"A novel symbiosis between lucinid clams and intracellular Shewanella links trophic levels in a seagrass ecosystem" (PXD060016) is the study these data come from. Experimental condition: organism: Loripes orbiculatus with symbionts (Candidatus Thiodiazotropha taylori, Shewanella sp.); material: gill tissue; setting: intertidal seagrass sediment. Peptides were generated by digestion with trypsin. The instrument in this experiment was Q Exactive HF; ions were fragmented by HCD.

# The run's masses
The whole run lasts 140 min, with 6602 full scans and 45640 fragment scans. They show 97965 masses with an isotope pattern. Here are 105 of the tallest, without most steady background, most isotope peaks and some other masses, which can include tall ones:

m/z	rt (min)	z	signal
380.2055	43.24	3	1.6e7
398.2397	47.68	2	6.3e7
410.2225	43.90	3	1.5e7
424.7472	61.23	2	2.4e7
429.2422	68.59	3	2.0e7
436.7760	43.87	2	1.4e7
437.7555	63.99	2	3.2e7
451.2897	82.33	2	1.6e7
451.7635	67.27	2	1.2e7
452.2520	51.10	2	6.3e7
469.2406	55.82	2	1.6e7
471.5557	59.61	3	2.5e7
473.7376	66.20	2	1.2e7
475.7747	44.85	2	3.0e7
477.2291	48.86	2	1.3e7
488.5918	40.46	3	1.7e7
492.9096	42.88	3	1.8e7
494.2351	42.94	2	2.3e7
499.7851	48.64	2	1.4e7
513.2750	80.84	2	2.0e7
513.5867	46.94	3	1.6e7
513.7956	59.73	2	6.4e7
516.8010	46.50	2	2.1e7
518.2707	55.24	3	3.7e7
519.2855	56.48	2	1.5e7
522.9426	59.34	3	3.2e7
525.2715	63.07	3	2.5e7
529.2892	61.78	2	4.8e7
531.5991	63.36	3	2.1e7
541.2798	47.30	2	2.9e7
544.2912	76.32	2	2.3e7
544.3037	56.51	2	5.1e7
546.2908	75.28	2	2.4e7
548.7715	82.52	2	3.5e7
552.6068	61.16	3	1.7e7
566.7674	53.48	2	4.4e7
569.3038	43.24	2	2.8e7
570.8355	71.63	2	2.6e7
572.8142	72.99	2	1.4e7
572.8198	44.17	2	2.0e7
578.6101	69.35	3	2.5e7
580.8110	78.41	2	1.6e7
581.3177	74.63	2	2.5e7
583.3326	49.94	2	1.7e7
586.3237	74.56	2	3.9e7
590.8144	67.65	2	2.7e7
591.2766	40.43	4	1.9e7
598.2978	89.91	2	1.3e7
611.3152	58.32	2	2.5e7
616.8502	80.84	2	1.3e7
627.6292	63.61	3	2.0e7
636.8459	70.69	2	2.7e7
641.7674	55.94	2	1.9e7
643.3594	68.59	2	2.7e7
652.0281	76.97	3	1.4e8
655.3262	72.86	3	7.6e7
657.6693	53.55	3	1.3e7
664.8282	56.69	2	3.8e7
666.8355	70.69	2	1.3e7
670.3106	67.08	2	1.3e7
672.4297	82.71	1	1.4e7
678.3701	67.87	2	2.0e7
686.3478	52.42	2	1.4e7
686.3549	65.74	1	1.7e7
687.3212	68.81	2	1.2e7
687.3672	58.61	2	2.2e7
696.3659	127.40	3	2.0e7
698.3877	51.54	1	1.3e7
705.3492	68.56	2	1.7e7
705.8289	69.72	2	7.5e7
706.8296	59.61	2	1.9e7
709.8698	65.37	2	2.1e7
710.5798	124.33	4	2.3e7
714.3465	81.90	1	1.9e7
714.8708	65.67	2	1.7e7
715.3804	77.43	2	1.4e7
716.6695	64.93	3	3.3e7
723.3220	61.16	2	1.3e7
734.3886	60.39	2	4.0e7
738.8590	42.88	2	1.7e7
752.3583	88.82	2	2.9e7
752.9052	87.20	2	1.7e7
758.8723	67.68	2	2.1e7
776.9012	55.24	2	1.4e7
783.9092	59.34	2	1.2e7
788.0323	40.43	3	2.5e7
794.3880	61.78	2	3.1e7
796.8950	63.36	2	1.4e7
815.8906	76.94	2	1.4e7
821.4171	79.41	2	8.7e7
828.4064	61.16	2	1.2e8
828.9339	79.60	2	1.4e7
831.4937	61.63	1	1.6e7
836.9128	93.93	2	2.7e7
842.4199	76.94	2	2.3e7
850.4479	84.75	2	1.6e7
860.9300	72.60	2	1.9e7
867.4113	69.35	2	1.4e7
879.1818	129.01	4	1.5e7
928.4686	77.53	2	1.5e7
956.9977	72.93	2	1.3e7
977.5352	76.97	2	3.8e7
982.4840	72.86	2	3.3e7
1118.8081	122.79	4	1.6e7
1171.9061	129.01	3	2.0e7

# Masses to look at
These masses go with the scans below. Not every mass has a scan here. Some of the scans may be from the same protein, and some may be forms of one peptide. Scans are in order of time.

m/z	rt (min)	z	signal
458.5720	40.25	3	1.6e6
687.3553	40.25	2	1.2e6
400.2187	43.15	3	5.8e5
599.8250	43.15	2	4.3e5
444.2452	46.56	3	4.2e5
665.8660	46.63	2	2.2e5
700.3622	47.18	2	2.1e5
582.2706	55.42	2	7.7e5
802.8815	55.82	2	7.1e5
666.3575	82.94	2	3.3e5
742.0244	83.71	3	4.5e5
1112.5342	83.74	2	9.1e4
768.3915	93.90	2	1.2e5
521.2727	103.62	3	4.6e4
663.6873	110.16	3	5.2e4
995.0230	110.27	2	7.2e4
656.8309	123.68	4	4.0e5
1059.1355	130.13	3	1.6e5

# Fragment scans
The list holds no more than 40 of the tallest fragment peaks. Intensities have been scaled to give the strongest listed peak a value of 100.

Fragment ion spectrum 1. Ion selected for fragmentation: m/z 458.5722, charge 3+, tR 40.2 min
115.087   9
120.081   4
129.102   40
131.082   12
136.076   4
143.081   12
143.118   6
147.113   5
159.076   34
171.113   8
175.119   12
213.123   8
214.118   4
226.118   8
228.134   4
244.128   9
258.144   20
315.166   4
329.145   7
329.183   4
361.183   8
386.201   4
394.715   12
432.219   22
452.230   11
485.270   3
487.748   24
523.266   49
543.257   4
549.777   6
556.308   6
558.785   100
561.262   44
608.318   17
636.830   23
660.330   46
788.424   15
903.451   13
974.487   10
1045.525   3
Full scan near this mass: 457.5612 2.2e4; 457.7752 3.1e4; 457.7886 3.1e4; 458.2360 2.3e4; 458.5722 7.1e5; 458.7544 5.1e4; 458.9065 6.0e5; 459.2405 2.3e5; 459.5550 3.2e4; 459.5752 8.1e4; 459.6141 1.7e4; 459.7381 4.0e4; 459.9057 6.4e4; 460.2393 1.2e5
Fragment ions: 115.09 [int. AA-CO]; 131.08 [a2]; 143.08 [int. AA]; 143.12 [int. VA-CO]; 159.08 [b2]; 171.11 [int. VA]; 175.12 [y1]; 214.12 [int. AAA]; 228.13 [int. GVA]; 244.13 [int. DK]; 258.14 [b3]; 315.17 [int. ADK]; 329.15 [int. AAAD]; 329.18 [b4]; 361.18 [y3]; 386.20 [y7-NH3^2+]; 394.72 [y7^2+]; 432.22 [y4]; 452.23 [y8^2+]; 487.75 [y9^2+]; 523.27 [y10^2+]; 543.26 [y5-H2O]; 549.78 [y11-H2O^2+]; 558.79 [y11^2+]; 561.26 [y5]; 608.32 [y12^2+]; 636.83 [y13^2+]; 660.33 [y6]; 788.42 [y7]; 903.45 [y8]; 974.49 [y9]; 1045.53 [y10]
Likeliest peptide: TGVAAADKVEAGER 99%

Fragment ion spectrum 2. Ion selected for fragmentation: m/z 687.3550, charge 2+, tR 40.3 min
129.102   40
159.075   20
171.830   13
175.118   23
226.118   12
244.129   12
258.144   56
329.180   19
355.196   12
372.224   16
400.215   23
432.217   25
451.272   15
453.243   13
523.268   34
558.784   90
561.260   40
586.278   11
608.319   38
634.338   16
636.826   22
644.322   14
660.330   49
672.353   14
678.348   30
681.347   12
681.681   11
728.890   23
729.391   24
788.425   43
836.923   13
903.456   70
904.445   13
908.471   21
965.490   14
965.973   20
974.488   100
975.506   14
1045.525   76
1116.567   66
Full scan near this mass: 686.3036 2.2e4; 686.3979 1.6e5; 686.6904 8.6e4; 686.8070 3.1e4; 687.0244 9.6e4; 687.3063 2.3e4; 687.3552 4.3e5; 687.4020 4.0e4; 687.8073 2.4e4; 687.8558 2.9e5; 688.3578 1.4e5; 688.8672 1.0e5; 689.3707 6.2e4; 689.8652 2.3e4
The same neutral mass as scan 1, in a different charge state and at about the same time. The peaks in common include that scan's y7, y8, y9, y10, y10^2+, y11^2+, y12^2+ and y13^2+.
Fragment ions: 159.08 [b2]; 175.12 [y1]; 244.13 [int. DK]; 258.14 [b3]; 329.18 [b4]; 372.22 [a5]; 400.22 [b5]; 432.22 [y4]; 453.24 [b6-H2O]; 523.27 [y10^2+]; 558.78 [y11^2+]; 561.26 [y5]; 586.28 [b7]; 608.32 [y12^2+]; 636.83 [y13^2+]; 660.33 [y6]; 678.35 [precursor-H2O^2+]; 788.43 [y7]; 903.46 [y8]; 974.49 [y9]; 1045.53 [y10]; 1116.57 [y11]
Likeliest peptide: TGVAAADKVEAGER 99%

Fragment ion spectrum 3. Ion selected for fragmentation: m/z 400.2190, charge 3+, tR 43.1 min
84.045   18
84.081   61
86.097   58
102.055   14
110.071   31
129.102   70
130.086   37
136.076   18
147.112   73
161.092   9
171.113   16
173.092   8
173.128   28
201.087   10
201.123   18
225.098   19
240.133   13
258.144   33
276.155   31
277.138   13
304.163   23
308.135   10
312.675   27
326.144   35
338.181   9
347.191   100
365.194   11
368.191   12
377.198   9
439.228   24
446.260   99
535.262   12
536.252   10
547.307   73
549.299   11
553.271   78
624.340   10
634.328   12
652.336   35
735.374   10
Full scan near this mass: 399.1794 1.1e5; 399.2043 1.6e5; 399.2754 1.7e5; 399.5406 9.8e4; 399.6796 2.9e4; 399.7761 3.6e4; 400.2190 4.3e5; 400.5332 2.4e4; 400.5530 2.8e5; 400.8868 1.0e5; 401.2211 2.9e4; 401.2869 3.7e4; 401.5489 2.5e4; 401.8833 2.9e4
Fragment ions: 84.05 [Imm-E-H2O]; 84.08 [Imm-K-NH3]; 86.10 [Imm-L/I]; 102.06 [Imm-E]; 110.07 [Imm-H]; 129.10 [y1-H2O]; 130.09 [y1-NH3]; 147.11 [y1]; 161.09 [a2]; 171.11 [int. VA]; 173.09 [int. AE-CO]; 173.13 [int. VT-CO]; 201.09 [int. AE]; 201.12 [int. VT]; 225.10 [int. SH]; 258.14 [y2-H2O]; 276.16 [y2]; 277.14 [b5^2+]; 308.14 [b3-H2O]; 326.14 [b3]; 338.18 [int. SHI]; 347.19 [y3]; 365.19 [int. HIN]; 368.19 [b7-H2O^2+]; 377.20 [b7^2+]; 439.23 [b4]; 446.26 [y4]; 535.26 [b5-H2O]; 547.31 [y5]; 549.30 [y10^2+]; 553.27 [b5]; 624.34 [a6]; 634.33 [b6-H2O]; 652.34 [b6]; 735.37 [b7-H2O]
Likeliest peptide: TSHINVTVAEK 99%

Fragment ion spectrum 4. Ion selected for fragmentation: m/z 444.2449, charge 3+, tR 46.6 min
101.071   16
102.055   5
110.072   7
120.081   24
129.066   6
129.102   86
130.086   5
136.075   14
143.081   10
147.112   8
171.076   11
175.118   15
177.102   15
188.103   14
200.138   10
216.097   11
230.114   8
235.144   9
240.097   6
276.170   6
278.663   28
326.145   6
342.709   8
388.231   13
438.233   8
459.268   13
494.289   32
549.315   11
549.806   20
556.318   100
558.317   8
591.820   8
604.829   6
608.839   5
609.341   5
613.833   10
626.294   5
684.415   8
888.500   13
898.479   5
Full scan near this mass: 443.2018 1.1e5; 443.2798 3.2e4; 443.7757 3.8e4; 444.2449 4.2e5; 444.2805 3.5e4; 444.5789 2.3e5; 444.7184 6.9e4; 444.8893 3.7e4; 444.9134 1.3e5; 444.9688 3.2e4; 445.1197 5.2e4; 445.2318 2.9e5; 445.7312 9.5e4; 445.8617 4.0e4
Fragment ions: 101.07 [Imm-Q]; 120.08 [Imm-F]; 129.07 [int. AG]; 175.12 [y1]; 188.10 [a2]; 216.10 [b2]; 230.11 [int. TQ]; 276.17 [int. FK]; 278.66 [y6^2+]; 326.15 [b3-H2O]; 342.71 [y7^2+]; 388.23 [y4]; 459.27 [y5]; 494.29 [y10^2+]; 549.81 [y11-NH3^2+]; 556.32 [y6]; 558.32 [y11^2+]; 608.84 [y12^2+]; 609.34 [y12^2+ iso1]; 684.42 [y7]; 888.50 [y9]
Likeliest peptide: NTQVGFKPAGGVR 99%

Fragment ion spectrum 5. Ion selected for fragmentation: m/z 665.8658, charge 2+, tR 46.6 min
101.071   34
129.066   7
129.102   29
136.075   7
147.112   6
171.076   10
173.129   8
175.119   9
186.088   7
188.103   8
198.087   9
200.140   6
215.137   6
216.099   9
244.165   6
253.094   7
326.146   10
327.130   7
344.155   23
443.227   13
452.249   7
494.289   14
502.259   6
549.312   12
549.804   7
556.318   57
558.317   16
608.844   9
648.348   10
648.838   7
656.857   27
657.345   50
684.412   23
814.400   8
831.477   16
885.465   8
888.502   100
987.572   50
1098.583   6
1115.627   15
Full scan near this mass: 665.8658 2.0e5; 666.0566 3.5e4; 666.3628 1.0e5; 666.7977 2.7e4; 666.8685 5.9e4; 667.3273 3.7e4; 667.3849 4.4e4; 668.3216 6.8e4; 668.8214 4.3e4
Same neutral mass as scan 4, at another charge and at about the same time. Shared peaks include that scan's b2, y1, y6, y7, y9, y10^2+, y11^2+ and y12^2+.
Fragment ions: 101.07 [Imm-Q]; 129.07 [int. AG]; 175.12 [y1]; 186.09 [int. AGG]; 188.10 [a2]; 198.09 [b2-H2O]; 216.10 [b2]; 326.15 [b3-H2O]; 327.13 [b3-NH3]; 344.16 [b3]; 443.23 [b4]; 494.29 [y10^2+]; 549.80 [y11-NH3^2+]; 556.32 [y6]; 558.32 [y11^2+]; 608.84 [y12^2+]; 656.86 [precursor-H2O^2+]; 657.35 [precursor-NH3^2+]; 684.41 [y7]; 831.48 [y8]; 888.50 [y9]; 987.57 [y10]; 1115.63 [y11]
Likeliest peptide: NTQVGFKPAGGVR 99%

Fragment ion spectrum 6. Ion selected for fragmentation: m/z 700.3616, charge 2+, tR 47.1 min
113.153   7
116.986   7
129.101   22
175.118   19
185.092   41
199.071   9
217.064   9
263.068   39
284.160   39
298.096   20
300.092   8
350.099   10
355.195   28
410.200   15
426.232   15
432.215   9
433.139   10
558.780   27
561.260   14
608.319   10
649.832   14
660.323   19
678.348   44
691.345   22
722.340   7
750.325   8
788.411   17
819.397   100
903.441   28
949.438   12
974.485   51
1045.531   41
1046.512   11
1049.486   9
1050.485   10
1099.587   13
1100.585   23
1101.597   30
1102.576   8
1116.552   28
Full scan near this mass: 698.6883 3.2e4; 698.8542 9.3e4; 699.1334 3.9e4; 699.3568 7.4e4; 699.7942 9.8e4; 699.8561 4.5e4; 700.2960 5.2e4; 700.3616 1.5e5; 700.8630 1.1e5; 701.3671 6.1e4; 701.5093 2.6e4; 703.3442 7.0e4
Compared with scan 2, this peptide measures about 26.01 Da heavier. Shared peaks include scan 2's y6, y7, y8, y9, y10, y11, y11^2+ and y12^2+. Shifted by that mass: that scan's b2 to 185.09, b3 to 284.16, b4 to 355.20, b5 to 426.23.
Fragment ions: 175.12 [y1]; 185.09 [b2]; 284.16 [b3]; 355.20 [b4]; 426.23 [b5]; 432.22 [y4]; 558.78 [y11^2+]; 561.26 [y5]; 608.32 [y12^2+]; 660.32 [y6]; 691.35 [precursor-H2O^2+]; 788.41 [y7]; 903.44 [y8]; 974.49 [y9]; 1045.53 [y10]; 1116.55 [y11]
Likeliest peptide: [Delta:H(2)C(2)]-TGVAAADKVEAGER 70% or none of these 30%

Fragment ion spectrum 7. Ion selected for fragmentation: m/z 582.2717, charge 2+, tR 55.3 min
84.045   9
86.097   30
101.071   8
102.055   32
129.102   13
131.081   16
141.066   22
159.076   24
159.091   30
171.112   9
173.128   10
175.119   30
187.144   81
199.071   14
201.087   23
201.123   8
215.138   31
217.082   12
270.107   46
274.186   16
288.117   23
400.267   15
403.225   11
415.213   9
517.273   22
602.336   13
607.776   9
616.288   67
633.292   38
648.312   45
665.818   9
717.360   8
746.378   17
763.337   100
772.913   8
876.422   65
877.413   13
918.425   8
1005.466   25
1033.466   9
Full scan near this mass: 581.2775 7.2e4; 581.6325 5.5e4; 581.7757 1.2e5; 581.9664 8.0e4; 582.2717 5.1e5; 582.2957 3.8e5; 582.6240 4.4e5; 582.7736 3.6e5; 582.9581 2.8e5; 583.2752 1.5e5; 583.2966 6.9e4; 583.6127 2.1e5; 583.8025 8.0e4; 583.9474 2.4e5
Fragment ions: 84.05 [Imm-E-H2O]; 86.10 [Imm-L/I]; 102.06 [Imm-E]; 131.08 [a2]; 141.07 [b2-H2O]; 159.08 [b2]; 175.12 [y1]; 199.07 [int. SE-H2O]; 217.08 [int. SE]; 270.11 [b3-H2O]; 274.19 [y2]; 288.12 [b3]; 403.23 [y3]; 517.27 [y4]; 648.31 [y5]; 763.34 [y6]; 876.42 [y7]; 1005.47 [y8]
Likeliest peptide: ASELDMNEVR 99%

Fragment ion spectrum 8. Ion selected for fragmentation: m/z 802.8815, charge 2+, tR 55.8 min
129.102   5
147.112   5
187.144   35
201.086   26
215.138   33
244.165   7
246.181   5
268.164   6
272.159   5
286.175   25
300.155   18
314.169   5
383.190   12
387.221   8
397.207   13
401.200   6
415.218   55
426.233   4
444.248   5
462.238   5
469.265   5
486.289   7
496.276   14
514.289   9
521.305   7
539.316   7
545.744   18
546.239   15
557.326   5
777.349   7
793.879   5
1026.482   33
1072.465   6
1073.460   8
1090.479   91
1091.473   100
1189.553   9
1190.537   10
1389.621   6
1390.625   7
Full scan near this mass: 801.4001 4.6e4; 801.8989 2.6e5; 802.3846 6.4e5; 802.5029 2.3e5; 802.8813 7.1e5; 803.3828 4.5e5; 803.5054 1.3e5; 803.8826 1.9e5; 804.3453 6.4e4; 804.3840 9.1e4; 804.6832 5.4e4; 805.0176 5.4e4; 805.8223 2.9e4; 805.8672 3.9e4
Fragment ions: no assignments
Likeliest peptide: no reliable match

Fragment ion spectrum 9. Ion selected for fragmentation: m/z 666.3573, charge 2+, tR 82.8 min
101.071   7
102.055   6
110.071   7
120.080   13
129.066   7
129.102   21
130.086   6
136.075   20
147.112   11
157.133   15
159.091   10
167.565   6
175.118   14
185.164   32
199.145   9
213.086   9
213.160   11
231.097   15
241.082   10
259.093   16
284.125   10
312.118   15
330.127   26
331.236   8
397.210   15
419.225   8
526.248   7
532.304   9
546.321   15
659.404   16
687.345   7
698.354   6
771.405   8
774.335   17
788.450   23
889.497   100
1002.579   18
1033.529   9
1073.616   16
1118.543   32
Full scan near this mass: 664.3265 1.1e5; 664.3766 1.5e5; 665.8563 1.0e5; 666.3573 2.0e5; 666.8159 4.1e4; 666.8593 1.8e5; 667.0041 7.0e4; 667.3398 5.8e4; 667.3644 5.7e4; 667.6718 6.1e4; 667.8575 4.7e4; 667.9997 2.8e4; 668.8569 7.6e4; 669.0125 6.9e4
Fragment ions: 101.07 [Imm-Q]; 102.06 [a1]; 129.10 [y1-H2O]; 130.09 [y1-NH3]; 147.11 [y1]; 231.10 [a2]; 241.08 [b2-H2O]; 259.09 [b2]; 312.12 [b3-H2O]; 330.13 [b3]; 331.24 [y3]; 526.25 [b5-H2O]; 546.32 [y5]; 659.40 [y6]; 788.45 [y7]; 889.50 [y8]; 1002.58 [y9]; 1073.62 [y10]
Likeliest peptide: EEAITELSQLAK 99%

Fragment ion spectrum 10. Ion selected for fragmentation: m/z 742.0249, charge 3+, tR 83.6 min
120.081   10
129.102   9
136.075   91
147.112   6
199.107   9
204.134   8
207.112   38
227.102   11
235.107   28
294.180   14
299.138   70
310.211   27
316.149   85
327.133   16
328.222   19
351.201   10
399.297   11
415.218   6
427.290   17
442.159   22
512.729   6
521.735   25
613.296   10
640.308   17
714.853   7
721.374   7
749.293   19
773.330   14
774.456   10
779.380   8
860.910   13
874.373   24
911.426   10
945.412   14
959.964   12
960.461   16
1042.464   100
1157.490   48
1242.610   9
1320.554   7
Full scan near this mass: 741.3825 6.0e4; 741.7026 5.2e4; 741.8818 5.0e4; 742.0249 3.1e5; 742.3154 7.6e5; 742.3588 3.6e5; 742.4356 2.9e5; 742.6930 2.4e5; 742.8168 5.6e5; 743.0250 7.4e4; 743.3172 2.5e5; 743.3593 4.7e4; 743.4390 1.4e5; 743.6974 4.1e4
Fragment ions: 120.08 [Imm-F]; 129.10 [y1-H2O]; 136.08 [Imm-Y]; 147.11 [y1]; 204.13 [y2]; 207.11 [a2]; 235.11 [b2]; 316.15 [int. ESV]; 351.20 [y3]; 613.30 [y11-NH3^2+]; 640.31 [y17^3+]; 714.85 [y13^2+]; 774.46 [y7]; 779.38 [y14^2+]; 860.91 [y15^2+]; 911.43 [y16^2+]; 959.96 [y17^2+]; 960.46 [y17^2+ iso1]; 1242.61 [y11]
Likeliest peptide: SFAPTYESVSEDHPNIVFGK 99%

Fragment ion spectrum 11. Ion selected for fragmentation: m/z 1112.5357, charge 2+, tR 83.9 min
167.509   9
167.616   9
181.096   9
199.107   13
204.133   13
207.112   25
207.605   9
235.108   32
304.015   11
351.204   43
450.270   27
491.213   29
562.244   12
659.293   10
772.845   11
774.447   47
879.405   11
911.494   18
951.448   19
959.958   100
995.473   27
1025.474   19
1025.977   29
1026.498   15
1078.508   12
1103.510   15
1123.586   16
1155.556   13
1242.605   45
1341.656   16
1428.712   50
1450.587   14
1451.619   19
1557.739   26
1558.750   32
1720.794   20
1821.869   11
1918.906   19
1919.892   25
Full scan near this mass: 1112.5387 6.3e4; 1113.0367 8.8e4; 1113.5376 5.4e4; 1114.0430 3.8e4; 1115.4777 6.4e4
The same neutral mass as scan 10, at another charge and at about the same time. Shared peaks include scan 10's b2, y2, y3, y7, y11 and y17^2+.
Fragment ions: 181.10 [int. PT-H2O]; 199.11 [int. PT]; 204.13 [y2]; 207.11 [a2]; 235.11 [b2]; 351.20 [y3]; 450.27 [y4]; 491.21 [int. PTYE]; 774.45 [y7]; 911.49 [y8]; 951.45 [y17-NH3^2+]; 959.96 [y17^2+]; 995.47 [y18^2+]; 1103.51 [precursor-H2O^2+]; 1155.56 [y10]; 1242.61 [y11]; 1341.66 [y12]; 1428.71 [y13]; 1450.59 [b13]; 1557.74 [y14]; 1558.75 [y14 iso1]; 1720.79 [y15]; 1821.87 [y16]; 1918.91 [y17]
Likeliest peptide: SFAPTYESVSEDHPNIVFGK 99%

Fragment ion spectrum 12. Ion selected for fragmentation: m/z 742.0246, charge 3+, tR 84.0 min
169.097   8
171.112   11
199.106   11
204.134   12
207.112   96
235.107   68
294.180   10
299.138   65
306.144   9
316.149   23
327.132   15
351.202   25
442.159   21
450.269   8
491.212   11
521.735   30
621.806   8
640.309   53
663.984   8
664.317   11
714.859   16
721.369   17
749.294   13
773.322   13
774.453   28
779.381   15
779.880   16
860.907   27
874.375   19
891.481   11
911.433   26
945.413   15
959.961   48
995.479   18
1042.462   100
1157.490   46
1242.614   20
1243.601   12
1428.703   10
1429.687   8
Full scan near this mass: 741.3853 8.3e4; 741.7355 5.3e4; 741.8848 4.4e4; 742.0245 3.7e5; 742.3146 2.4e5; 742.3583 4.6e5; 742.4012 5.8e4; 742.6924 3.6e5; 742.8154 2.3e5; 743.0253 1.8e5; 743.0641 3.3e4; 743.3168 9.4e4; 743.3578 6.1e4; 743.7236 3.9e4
The same precursor as scan 10 and at about the same time. Recurring here: that scan's y7, y11, y13^2+, y14^2+, y15^2+, y16^2+, y17^2+ and y17^3+.
Fragment ions: 169.10 [int. AP]; 171.11 [int. PT-CO]; 199.11 [int. PT]; 204.13 [y2]; 207.11 [a2]; 235.11 [b2]; 306.14 [b3]; 316.15 [int. ESV]; 351.20 [y3]; 450.27 [y4]; 491.21 [int. PTYE]; 621.81 [y11^2+]; 640.31 [y17^3+]; 663.98 [y18^3+]; 664.32 [y18^3+ iso1]; 714.86 [y13^2+]; 774.45 [y7]; 779.38 [y14^2+]; 779.88 [y14^2+ iso1]; 860.91 [y15^2+]; 911.43 [y16^2+]; 959.96 [y17^2+]; 995.48 [y18^2+]; 1242.61 [y11]; 1428.70 [y13]
Likeliest peptide: SFAPTYESVSEDHPNIVFGK 99%

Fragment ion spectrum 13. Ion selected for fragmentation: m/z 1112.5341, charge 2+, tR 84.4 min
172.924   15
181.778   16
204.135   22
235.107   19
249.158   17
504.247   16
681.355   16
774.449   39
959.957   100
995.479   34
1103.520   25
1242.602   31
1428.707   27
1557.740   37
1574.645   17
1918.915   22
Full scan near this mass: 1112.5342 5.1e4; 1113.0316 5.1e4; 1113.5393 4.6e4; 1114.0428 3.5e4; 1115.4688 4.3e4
The same neutral mass as scan 10, in a different charge state. Recurring here: scan 10's b2, y2, y7, y11 and y17^2+.
Fragment ions: 204.14 [y2]; 235.11 [b2]; 504.25 [b5]; 774.45 [y7]; 959.96 [y17^2+]; 995.48 [y18^2+]; 1103.52 [precursor-H2O^2+]; 1242.60 [y11]; 1428.71 [y13]; 1557.74 [y14]; 1918.92 [y17]
Likeliest peptide: SFAPTYESVSEDHPNIVFGK 90%

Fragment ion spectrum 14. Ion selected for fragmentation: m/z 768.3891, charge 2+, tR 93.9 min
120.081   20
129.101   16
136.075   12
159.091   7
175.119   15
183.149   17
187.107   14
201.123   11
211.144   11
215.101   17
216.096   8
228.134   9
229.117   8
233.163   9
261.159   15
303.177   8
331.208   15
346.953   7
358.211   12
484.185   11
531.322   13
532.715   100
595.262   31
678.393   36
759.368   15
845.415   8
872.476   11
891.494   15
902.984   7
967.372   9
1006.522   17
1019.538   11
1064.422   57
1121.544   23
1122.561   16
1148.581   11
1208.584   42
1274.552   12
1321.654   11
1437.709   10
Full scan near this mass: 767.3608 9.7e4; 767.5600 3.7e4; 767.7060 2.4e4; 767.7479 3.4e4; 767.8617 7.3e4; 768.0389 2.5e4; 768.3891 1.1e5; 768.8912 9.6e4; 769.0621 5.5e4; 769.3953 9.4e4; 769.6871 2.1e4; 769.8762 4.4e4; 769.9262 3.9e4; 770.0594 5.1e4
Fragment ions: 120.08 [Imm-F]; 175.12 [y1]; 187.11 [a2]; 215.10 [b2]; 331.21 [y3]; 531.32 [y5]; 678.39 [y6]; 759.37 [precursor-H2O^2+]; 891.49 [y8]; 1006.52 [y9]; 1121.54 [y10]; 1208.58 [y11]; 1321.65 [y12]
Likeliest peptide: VDLSDDNVFTVGVR 99%

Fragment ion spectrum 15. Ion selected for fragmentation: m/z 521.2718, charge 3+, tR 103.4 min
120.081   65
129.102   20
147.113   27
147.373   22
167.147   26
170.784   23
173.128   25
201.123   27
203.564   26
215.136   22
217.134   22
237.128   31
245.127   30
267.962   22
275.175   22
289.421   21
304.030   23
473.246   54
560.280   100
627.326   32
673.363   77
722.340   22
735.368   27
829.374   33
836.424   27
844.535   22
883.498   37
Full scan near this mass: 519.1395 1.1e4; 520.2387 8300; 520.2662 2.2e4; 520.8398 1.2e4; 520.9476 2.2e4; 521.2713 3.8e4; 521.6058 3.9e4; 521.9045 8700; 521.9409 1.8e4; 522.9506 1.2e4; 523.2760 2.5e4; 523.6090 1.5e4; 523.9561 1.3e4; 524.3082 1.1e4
Fragment ions: no assignments
Likeliest peptide: no confident match

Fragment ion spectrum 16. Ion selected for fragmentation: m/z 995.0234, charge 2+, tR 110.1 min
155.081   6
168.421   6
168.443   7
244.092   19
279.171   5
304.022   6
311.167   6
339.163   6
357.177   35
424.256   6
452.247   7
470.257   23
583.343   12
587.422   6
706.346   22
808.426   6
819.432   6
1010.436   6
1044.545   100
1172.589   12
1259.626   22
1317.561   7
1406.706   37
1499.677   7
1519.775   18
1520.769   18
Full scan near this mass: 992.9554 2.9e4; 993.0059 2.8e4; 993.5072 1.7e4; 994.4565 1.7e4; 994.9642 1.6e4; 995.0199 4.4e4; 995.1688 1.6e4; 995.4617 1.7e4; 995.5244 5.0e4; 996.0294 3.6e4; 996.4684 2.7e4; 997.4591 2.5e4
Fragment ions: 155.08 [int. PG]; 244.09 [b2]; 339.16 [b3-H2O]; 357.18 [b3]; 452.25 [b4-H2O]; 470.26 [b4]; 583.34 [b5]; 706.35 [y6]; 808.43 [y15-NH3^2+]; 819.43 [y7]; 1044.55 [y10]; 1172.59 [y11]; 1259.63 [y12]; 1406.71 [y13]; 1519.78 [y14]; 1520.77 [y14 iso1]
Likeliest peptide: ENIIIFSQPGALPESAFR 99%

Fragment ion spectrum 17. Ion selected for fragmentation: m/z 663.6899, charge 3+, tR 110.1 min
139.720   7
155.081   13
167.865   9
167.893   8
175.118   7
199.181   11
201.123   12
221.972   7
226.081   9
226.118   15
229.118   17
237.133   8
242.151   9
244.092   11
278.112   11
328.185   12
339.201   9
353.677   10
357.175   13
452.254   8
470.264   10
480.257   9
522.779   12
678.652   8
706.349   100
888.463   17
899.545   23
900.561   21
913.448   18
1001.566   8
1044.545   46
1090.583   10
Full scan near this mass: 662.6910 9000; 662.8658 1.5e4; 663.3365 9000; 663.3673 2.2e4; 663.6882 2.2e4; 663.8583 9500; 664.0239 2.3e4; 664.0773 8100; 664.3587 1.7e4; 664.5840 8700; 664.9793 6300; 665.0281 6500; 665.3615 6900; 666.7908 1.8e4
Same neutral mass as scan 16, at another charge and at about the same time. Shared peaks include scan 16's b2, b3, b4, y6 and y10.
Fragment ions: 155.08 [int. PG]; 175.12 [y1]; 226.08 [b2-H2O]; 226.12 [int. QP]; 242.15 [int. GAL]; 244.09 [b2]; 339.20 [int. PGAL]; 353.68 [y6^2+]; 357.18 [b3]; 452.25 [b4-H2O]; 470.26 [b4]; 480.26 [y4]; 522.78 [y10^2+]; 706.35 [y6]; 1044.55 [y10]
Likeliest peptide: ENIIIFSQPGALPESAFR 90%

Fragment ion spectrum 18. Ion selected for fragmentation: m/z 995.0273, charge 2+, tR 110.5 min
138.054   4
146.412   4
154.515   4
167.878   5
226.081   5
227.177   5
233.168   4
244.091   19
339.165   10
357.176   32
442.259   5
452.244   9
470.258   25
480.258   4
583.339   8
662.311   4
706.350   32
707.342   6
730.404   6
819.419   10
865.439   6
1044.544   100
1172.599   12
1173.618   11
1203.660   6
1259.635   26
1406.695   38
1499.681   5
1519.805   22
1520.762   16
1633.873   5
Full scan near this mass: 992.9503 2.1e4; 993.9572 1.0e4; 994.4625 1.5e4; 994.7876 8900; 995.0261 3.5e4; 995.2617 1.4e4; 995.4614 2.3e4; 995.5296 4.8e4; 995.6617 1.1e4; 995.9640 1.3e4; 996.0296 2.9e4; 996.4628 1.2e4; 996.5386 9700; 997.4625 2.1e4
Same precursor as scan 16 and at about the same time. Shared peaks include scan 16's b4, b5, y6, y10, y11, y12, y13 and y14.
Fragment ions: 226.08 [b2-H2O]; 244.09 [b2]; 339.17 [b3-H2O]; 357.18 [b3]; 452.24 [b4-H2O]; 470.26 [b4]; 480.26 [y4]; 583.34 [b5]; 706.35 [y6]; 730.40 [b6]; 1044.54 [y10]; 1172.60 [y11]; 1259.64 [y12]; 1406.70 [y13]; 1519.81 [y14]
Likeliest peptide: ENIIIFSQPGALPESAFR 99%

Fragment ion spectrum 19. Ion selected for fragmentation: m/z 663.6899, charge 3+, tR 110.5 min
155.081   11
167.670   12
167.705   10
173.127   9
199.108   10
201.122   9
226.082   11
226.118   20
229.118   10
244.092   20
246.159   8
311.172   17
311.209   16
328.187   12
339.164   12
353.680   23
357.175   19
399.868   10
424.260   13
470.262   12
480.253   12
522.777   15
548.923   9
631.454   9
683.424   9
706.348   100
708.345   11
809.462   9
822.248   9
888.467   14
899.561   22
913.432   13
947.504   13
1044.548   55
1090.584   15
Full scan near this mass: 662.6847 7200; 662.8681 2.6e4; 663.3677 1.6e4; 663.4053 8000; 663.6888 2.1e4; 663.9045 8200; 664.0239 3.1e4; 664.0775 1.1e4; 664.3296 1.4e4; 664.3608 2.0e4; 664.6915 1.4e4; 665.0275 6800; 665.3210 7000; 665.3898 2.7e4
The same precursor as scan 17 and at about the same time. Recurring here: scan 17's b2, b3, b4, y4, y6, y6^2+, y10 and y10^2+.
Fragment ions: 155.08 [int. PG]; 226.08 [b2-H2O]; 226.12 [int. QP]; 244.09 [b2]; 339.16 [b3-H2O]; 353.68 [y6^2+]; 357.18 [b3]; 470.26 [b4]; 480.25 [y4]; 522.78 [y10^2+]; 706.35 [y6]; 947.50 [y9]; 1044.55 [y10]
Likeliest peptide: ENIIIFSQPGALPESAFR 90%

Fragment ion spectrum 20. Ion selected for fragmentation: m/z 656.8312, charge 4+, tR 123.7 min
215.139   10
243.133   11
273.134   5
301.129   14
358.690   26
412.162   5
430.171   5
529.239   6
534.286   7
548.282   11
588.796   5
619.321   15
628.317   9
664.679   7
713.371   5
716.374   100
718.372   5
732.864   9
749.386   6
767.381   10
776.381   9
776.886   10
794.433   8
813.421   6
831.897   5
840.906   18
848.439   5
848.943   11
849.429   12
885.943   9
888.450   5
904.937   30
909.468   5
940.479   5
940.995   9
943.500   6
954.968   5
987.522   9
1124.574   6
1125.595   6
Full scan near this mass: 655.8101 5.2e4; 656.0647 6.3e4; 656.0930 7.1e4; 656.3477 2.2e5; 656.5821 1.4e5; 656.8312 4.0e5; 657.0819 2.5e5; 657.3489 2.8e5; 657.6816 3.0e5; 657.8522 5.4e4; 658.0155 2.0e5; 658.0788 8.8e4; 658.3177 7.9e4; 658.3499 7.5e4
Fragment ions: 215.14 [int. IE-CO]; 243.13 [int. IE]; 273.13 [a2]; 301.13 [b2]; 358.69 [y6^2+]; 412.16 [b3-H2O]; 430.17 [b3]; 529.24 [b4]; 548.28 [y4]; 619.32 [y5]; 716.37 [y6]; 732.86 [b12^2+]; 767.38 [b13-H2O^2+]; 776.38 [b13^2+]; 776.89 [b13^2+ iso1]; 831.90 [b14-H2O^2+]; 840.91 [b14^2+]; 888.45 [b7]; 904.94 [b15^2+]; 943.50 [y8]; 987.52 [b8]; 1124.57 [b9]
Likeliest peptide: HYEVVFLVHPDQSEQVPAMIER as its M+1 isotope 99%

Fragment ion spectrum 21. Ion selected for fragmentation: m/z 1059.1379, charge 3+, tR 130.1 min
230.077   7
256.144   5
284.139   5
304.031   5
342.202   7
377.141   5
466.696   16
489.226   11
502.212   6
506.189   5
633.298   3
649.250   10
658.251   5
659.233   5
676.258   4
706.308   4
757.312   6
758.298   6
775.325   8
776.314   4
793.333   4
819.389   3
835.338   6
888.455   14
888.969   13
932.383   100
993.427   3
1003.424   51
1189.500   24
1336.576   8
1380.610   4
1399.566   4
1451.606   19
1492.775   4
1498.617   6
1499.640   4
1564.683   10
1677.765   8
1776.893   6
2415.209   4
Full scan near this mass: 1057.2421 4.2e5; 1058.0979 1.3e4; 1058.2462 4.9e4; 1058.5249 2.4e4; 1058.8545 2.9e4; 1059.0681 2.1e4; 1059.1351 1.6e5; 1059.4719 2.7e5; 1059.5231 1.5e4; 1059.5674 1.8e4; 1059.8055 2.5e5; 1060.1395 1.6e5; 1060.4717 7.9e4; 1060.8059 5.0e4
Fragment ions: 230.08 [b2]; 256.14 [int. PW-CO]; 284.14 [int. PW]; 342.20 [int. IID]; 377.14 [b3]; 466.70 [y7^2+]; 489.23 [y4]; 502.21 [y8^2+]; 506.19 [b4]; 649.25 [y5]; 676.26 [b6-H2O]; 775.33 [b7-H2O]; 776.31 [b7-NH3]; 793.33 [b7]; 835.34 [y6]; 932.38 [y7]; 1003.42 [y8]; 1189.50 [y9]; 1336.58 [y10]; 1399.57 [b12]; 1451.61 [y11]; 1498.62 [b13]; 1564.68 [y12]; 1677.77 [y13]
Likeliest peptide: DNFESTVTENDFVIIDFWAPWC[Carbamidomethyl]GPC[Carbamidomethyl]R 99%

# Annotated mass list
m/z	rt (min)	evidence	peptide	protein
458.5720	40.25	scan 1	TGVAAADKVEAGER	Cytochrome c4 (A0A9E4N8H9)
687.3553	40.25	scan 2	TGVAAADKVEAGER	Cytochrome c4 (A0A9E4N8H9)
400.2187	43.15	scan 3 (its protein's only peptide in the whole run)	TSHINVTVAEK	rplV (rests on one peptide)
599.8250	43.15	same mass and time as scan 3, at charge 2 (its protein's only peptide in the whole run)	TSHINVTVAEK	rplV (rests on one peptide)
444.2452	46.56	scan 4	NTQVGFKPAGGVR	-
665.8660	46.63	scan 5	NTQVGFKPAGGVR	-
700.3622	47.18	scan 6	[Delta:H(2)C(2)]-TGVAAADKVEAGER (uncertain)	Cytochrome c4 (A0A9E4N8H9), if the peptide is right
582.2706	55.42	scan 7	ASELDMNEVR	trxA
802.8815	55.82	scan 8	no label	-
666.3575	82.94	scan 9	EEAITELSQLAK	rpsF
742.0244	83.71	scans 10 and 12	SFAPTYESVSEDHPNIVFGK	trxA
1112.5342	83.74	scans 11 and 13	SFAPTYESVSEDHPNIVFGK	trxA
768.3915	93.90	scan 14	VDLSDDNVFTVGVR	-
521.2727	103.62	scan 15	no label	-
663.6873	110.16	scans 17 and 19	ENIIIFSQPGALPESAFR	trxA
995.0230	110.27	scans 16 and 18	ENIIIFSQPGALPESAFR	trxA
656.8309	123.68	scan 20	HYEVVFLVHPDQSEQVPAMIER as its M+1 isotope	rpsF
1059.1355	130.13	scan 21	DNFESTVTENDFVIIDFWAPWC[Carbamidomethyl]GPC[Carbamidomethyl]R	trxA

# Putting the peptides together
- Scans 7, 10, 11, 12, 13, 16, 17, 18, 19 and 21: 4 peptides of Thioredoxin (trxA, A0A9E4U0I4, Candidatus Thiodiazotropha). These scans cover residues 9-54, 80-97 and 103-112 of its 125 residues.
- Scans 9 and 20: 2 peptides of Small ribosomal subunit protein bS6 (rpsF, A0A9E4T4D9, Candidatus Thiodiazotropha). These scans cover residues 3-24 and 93-104 of its 137 residues.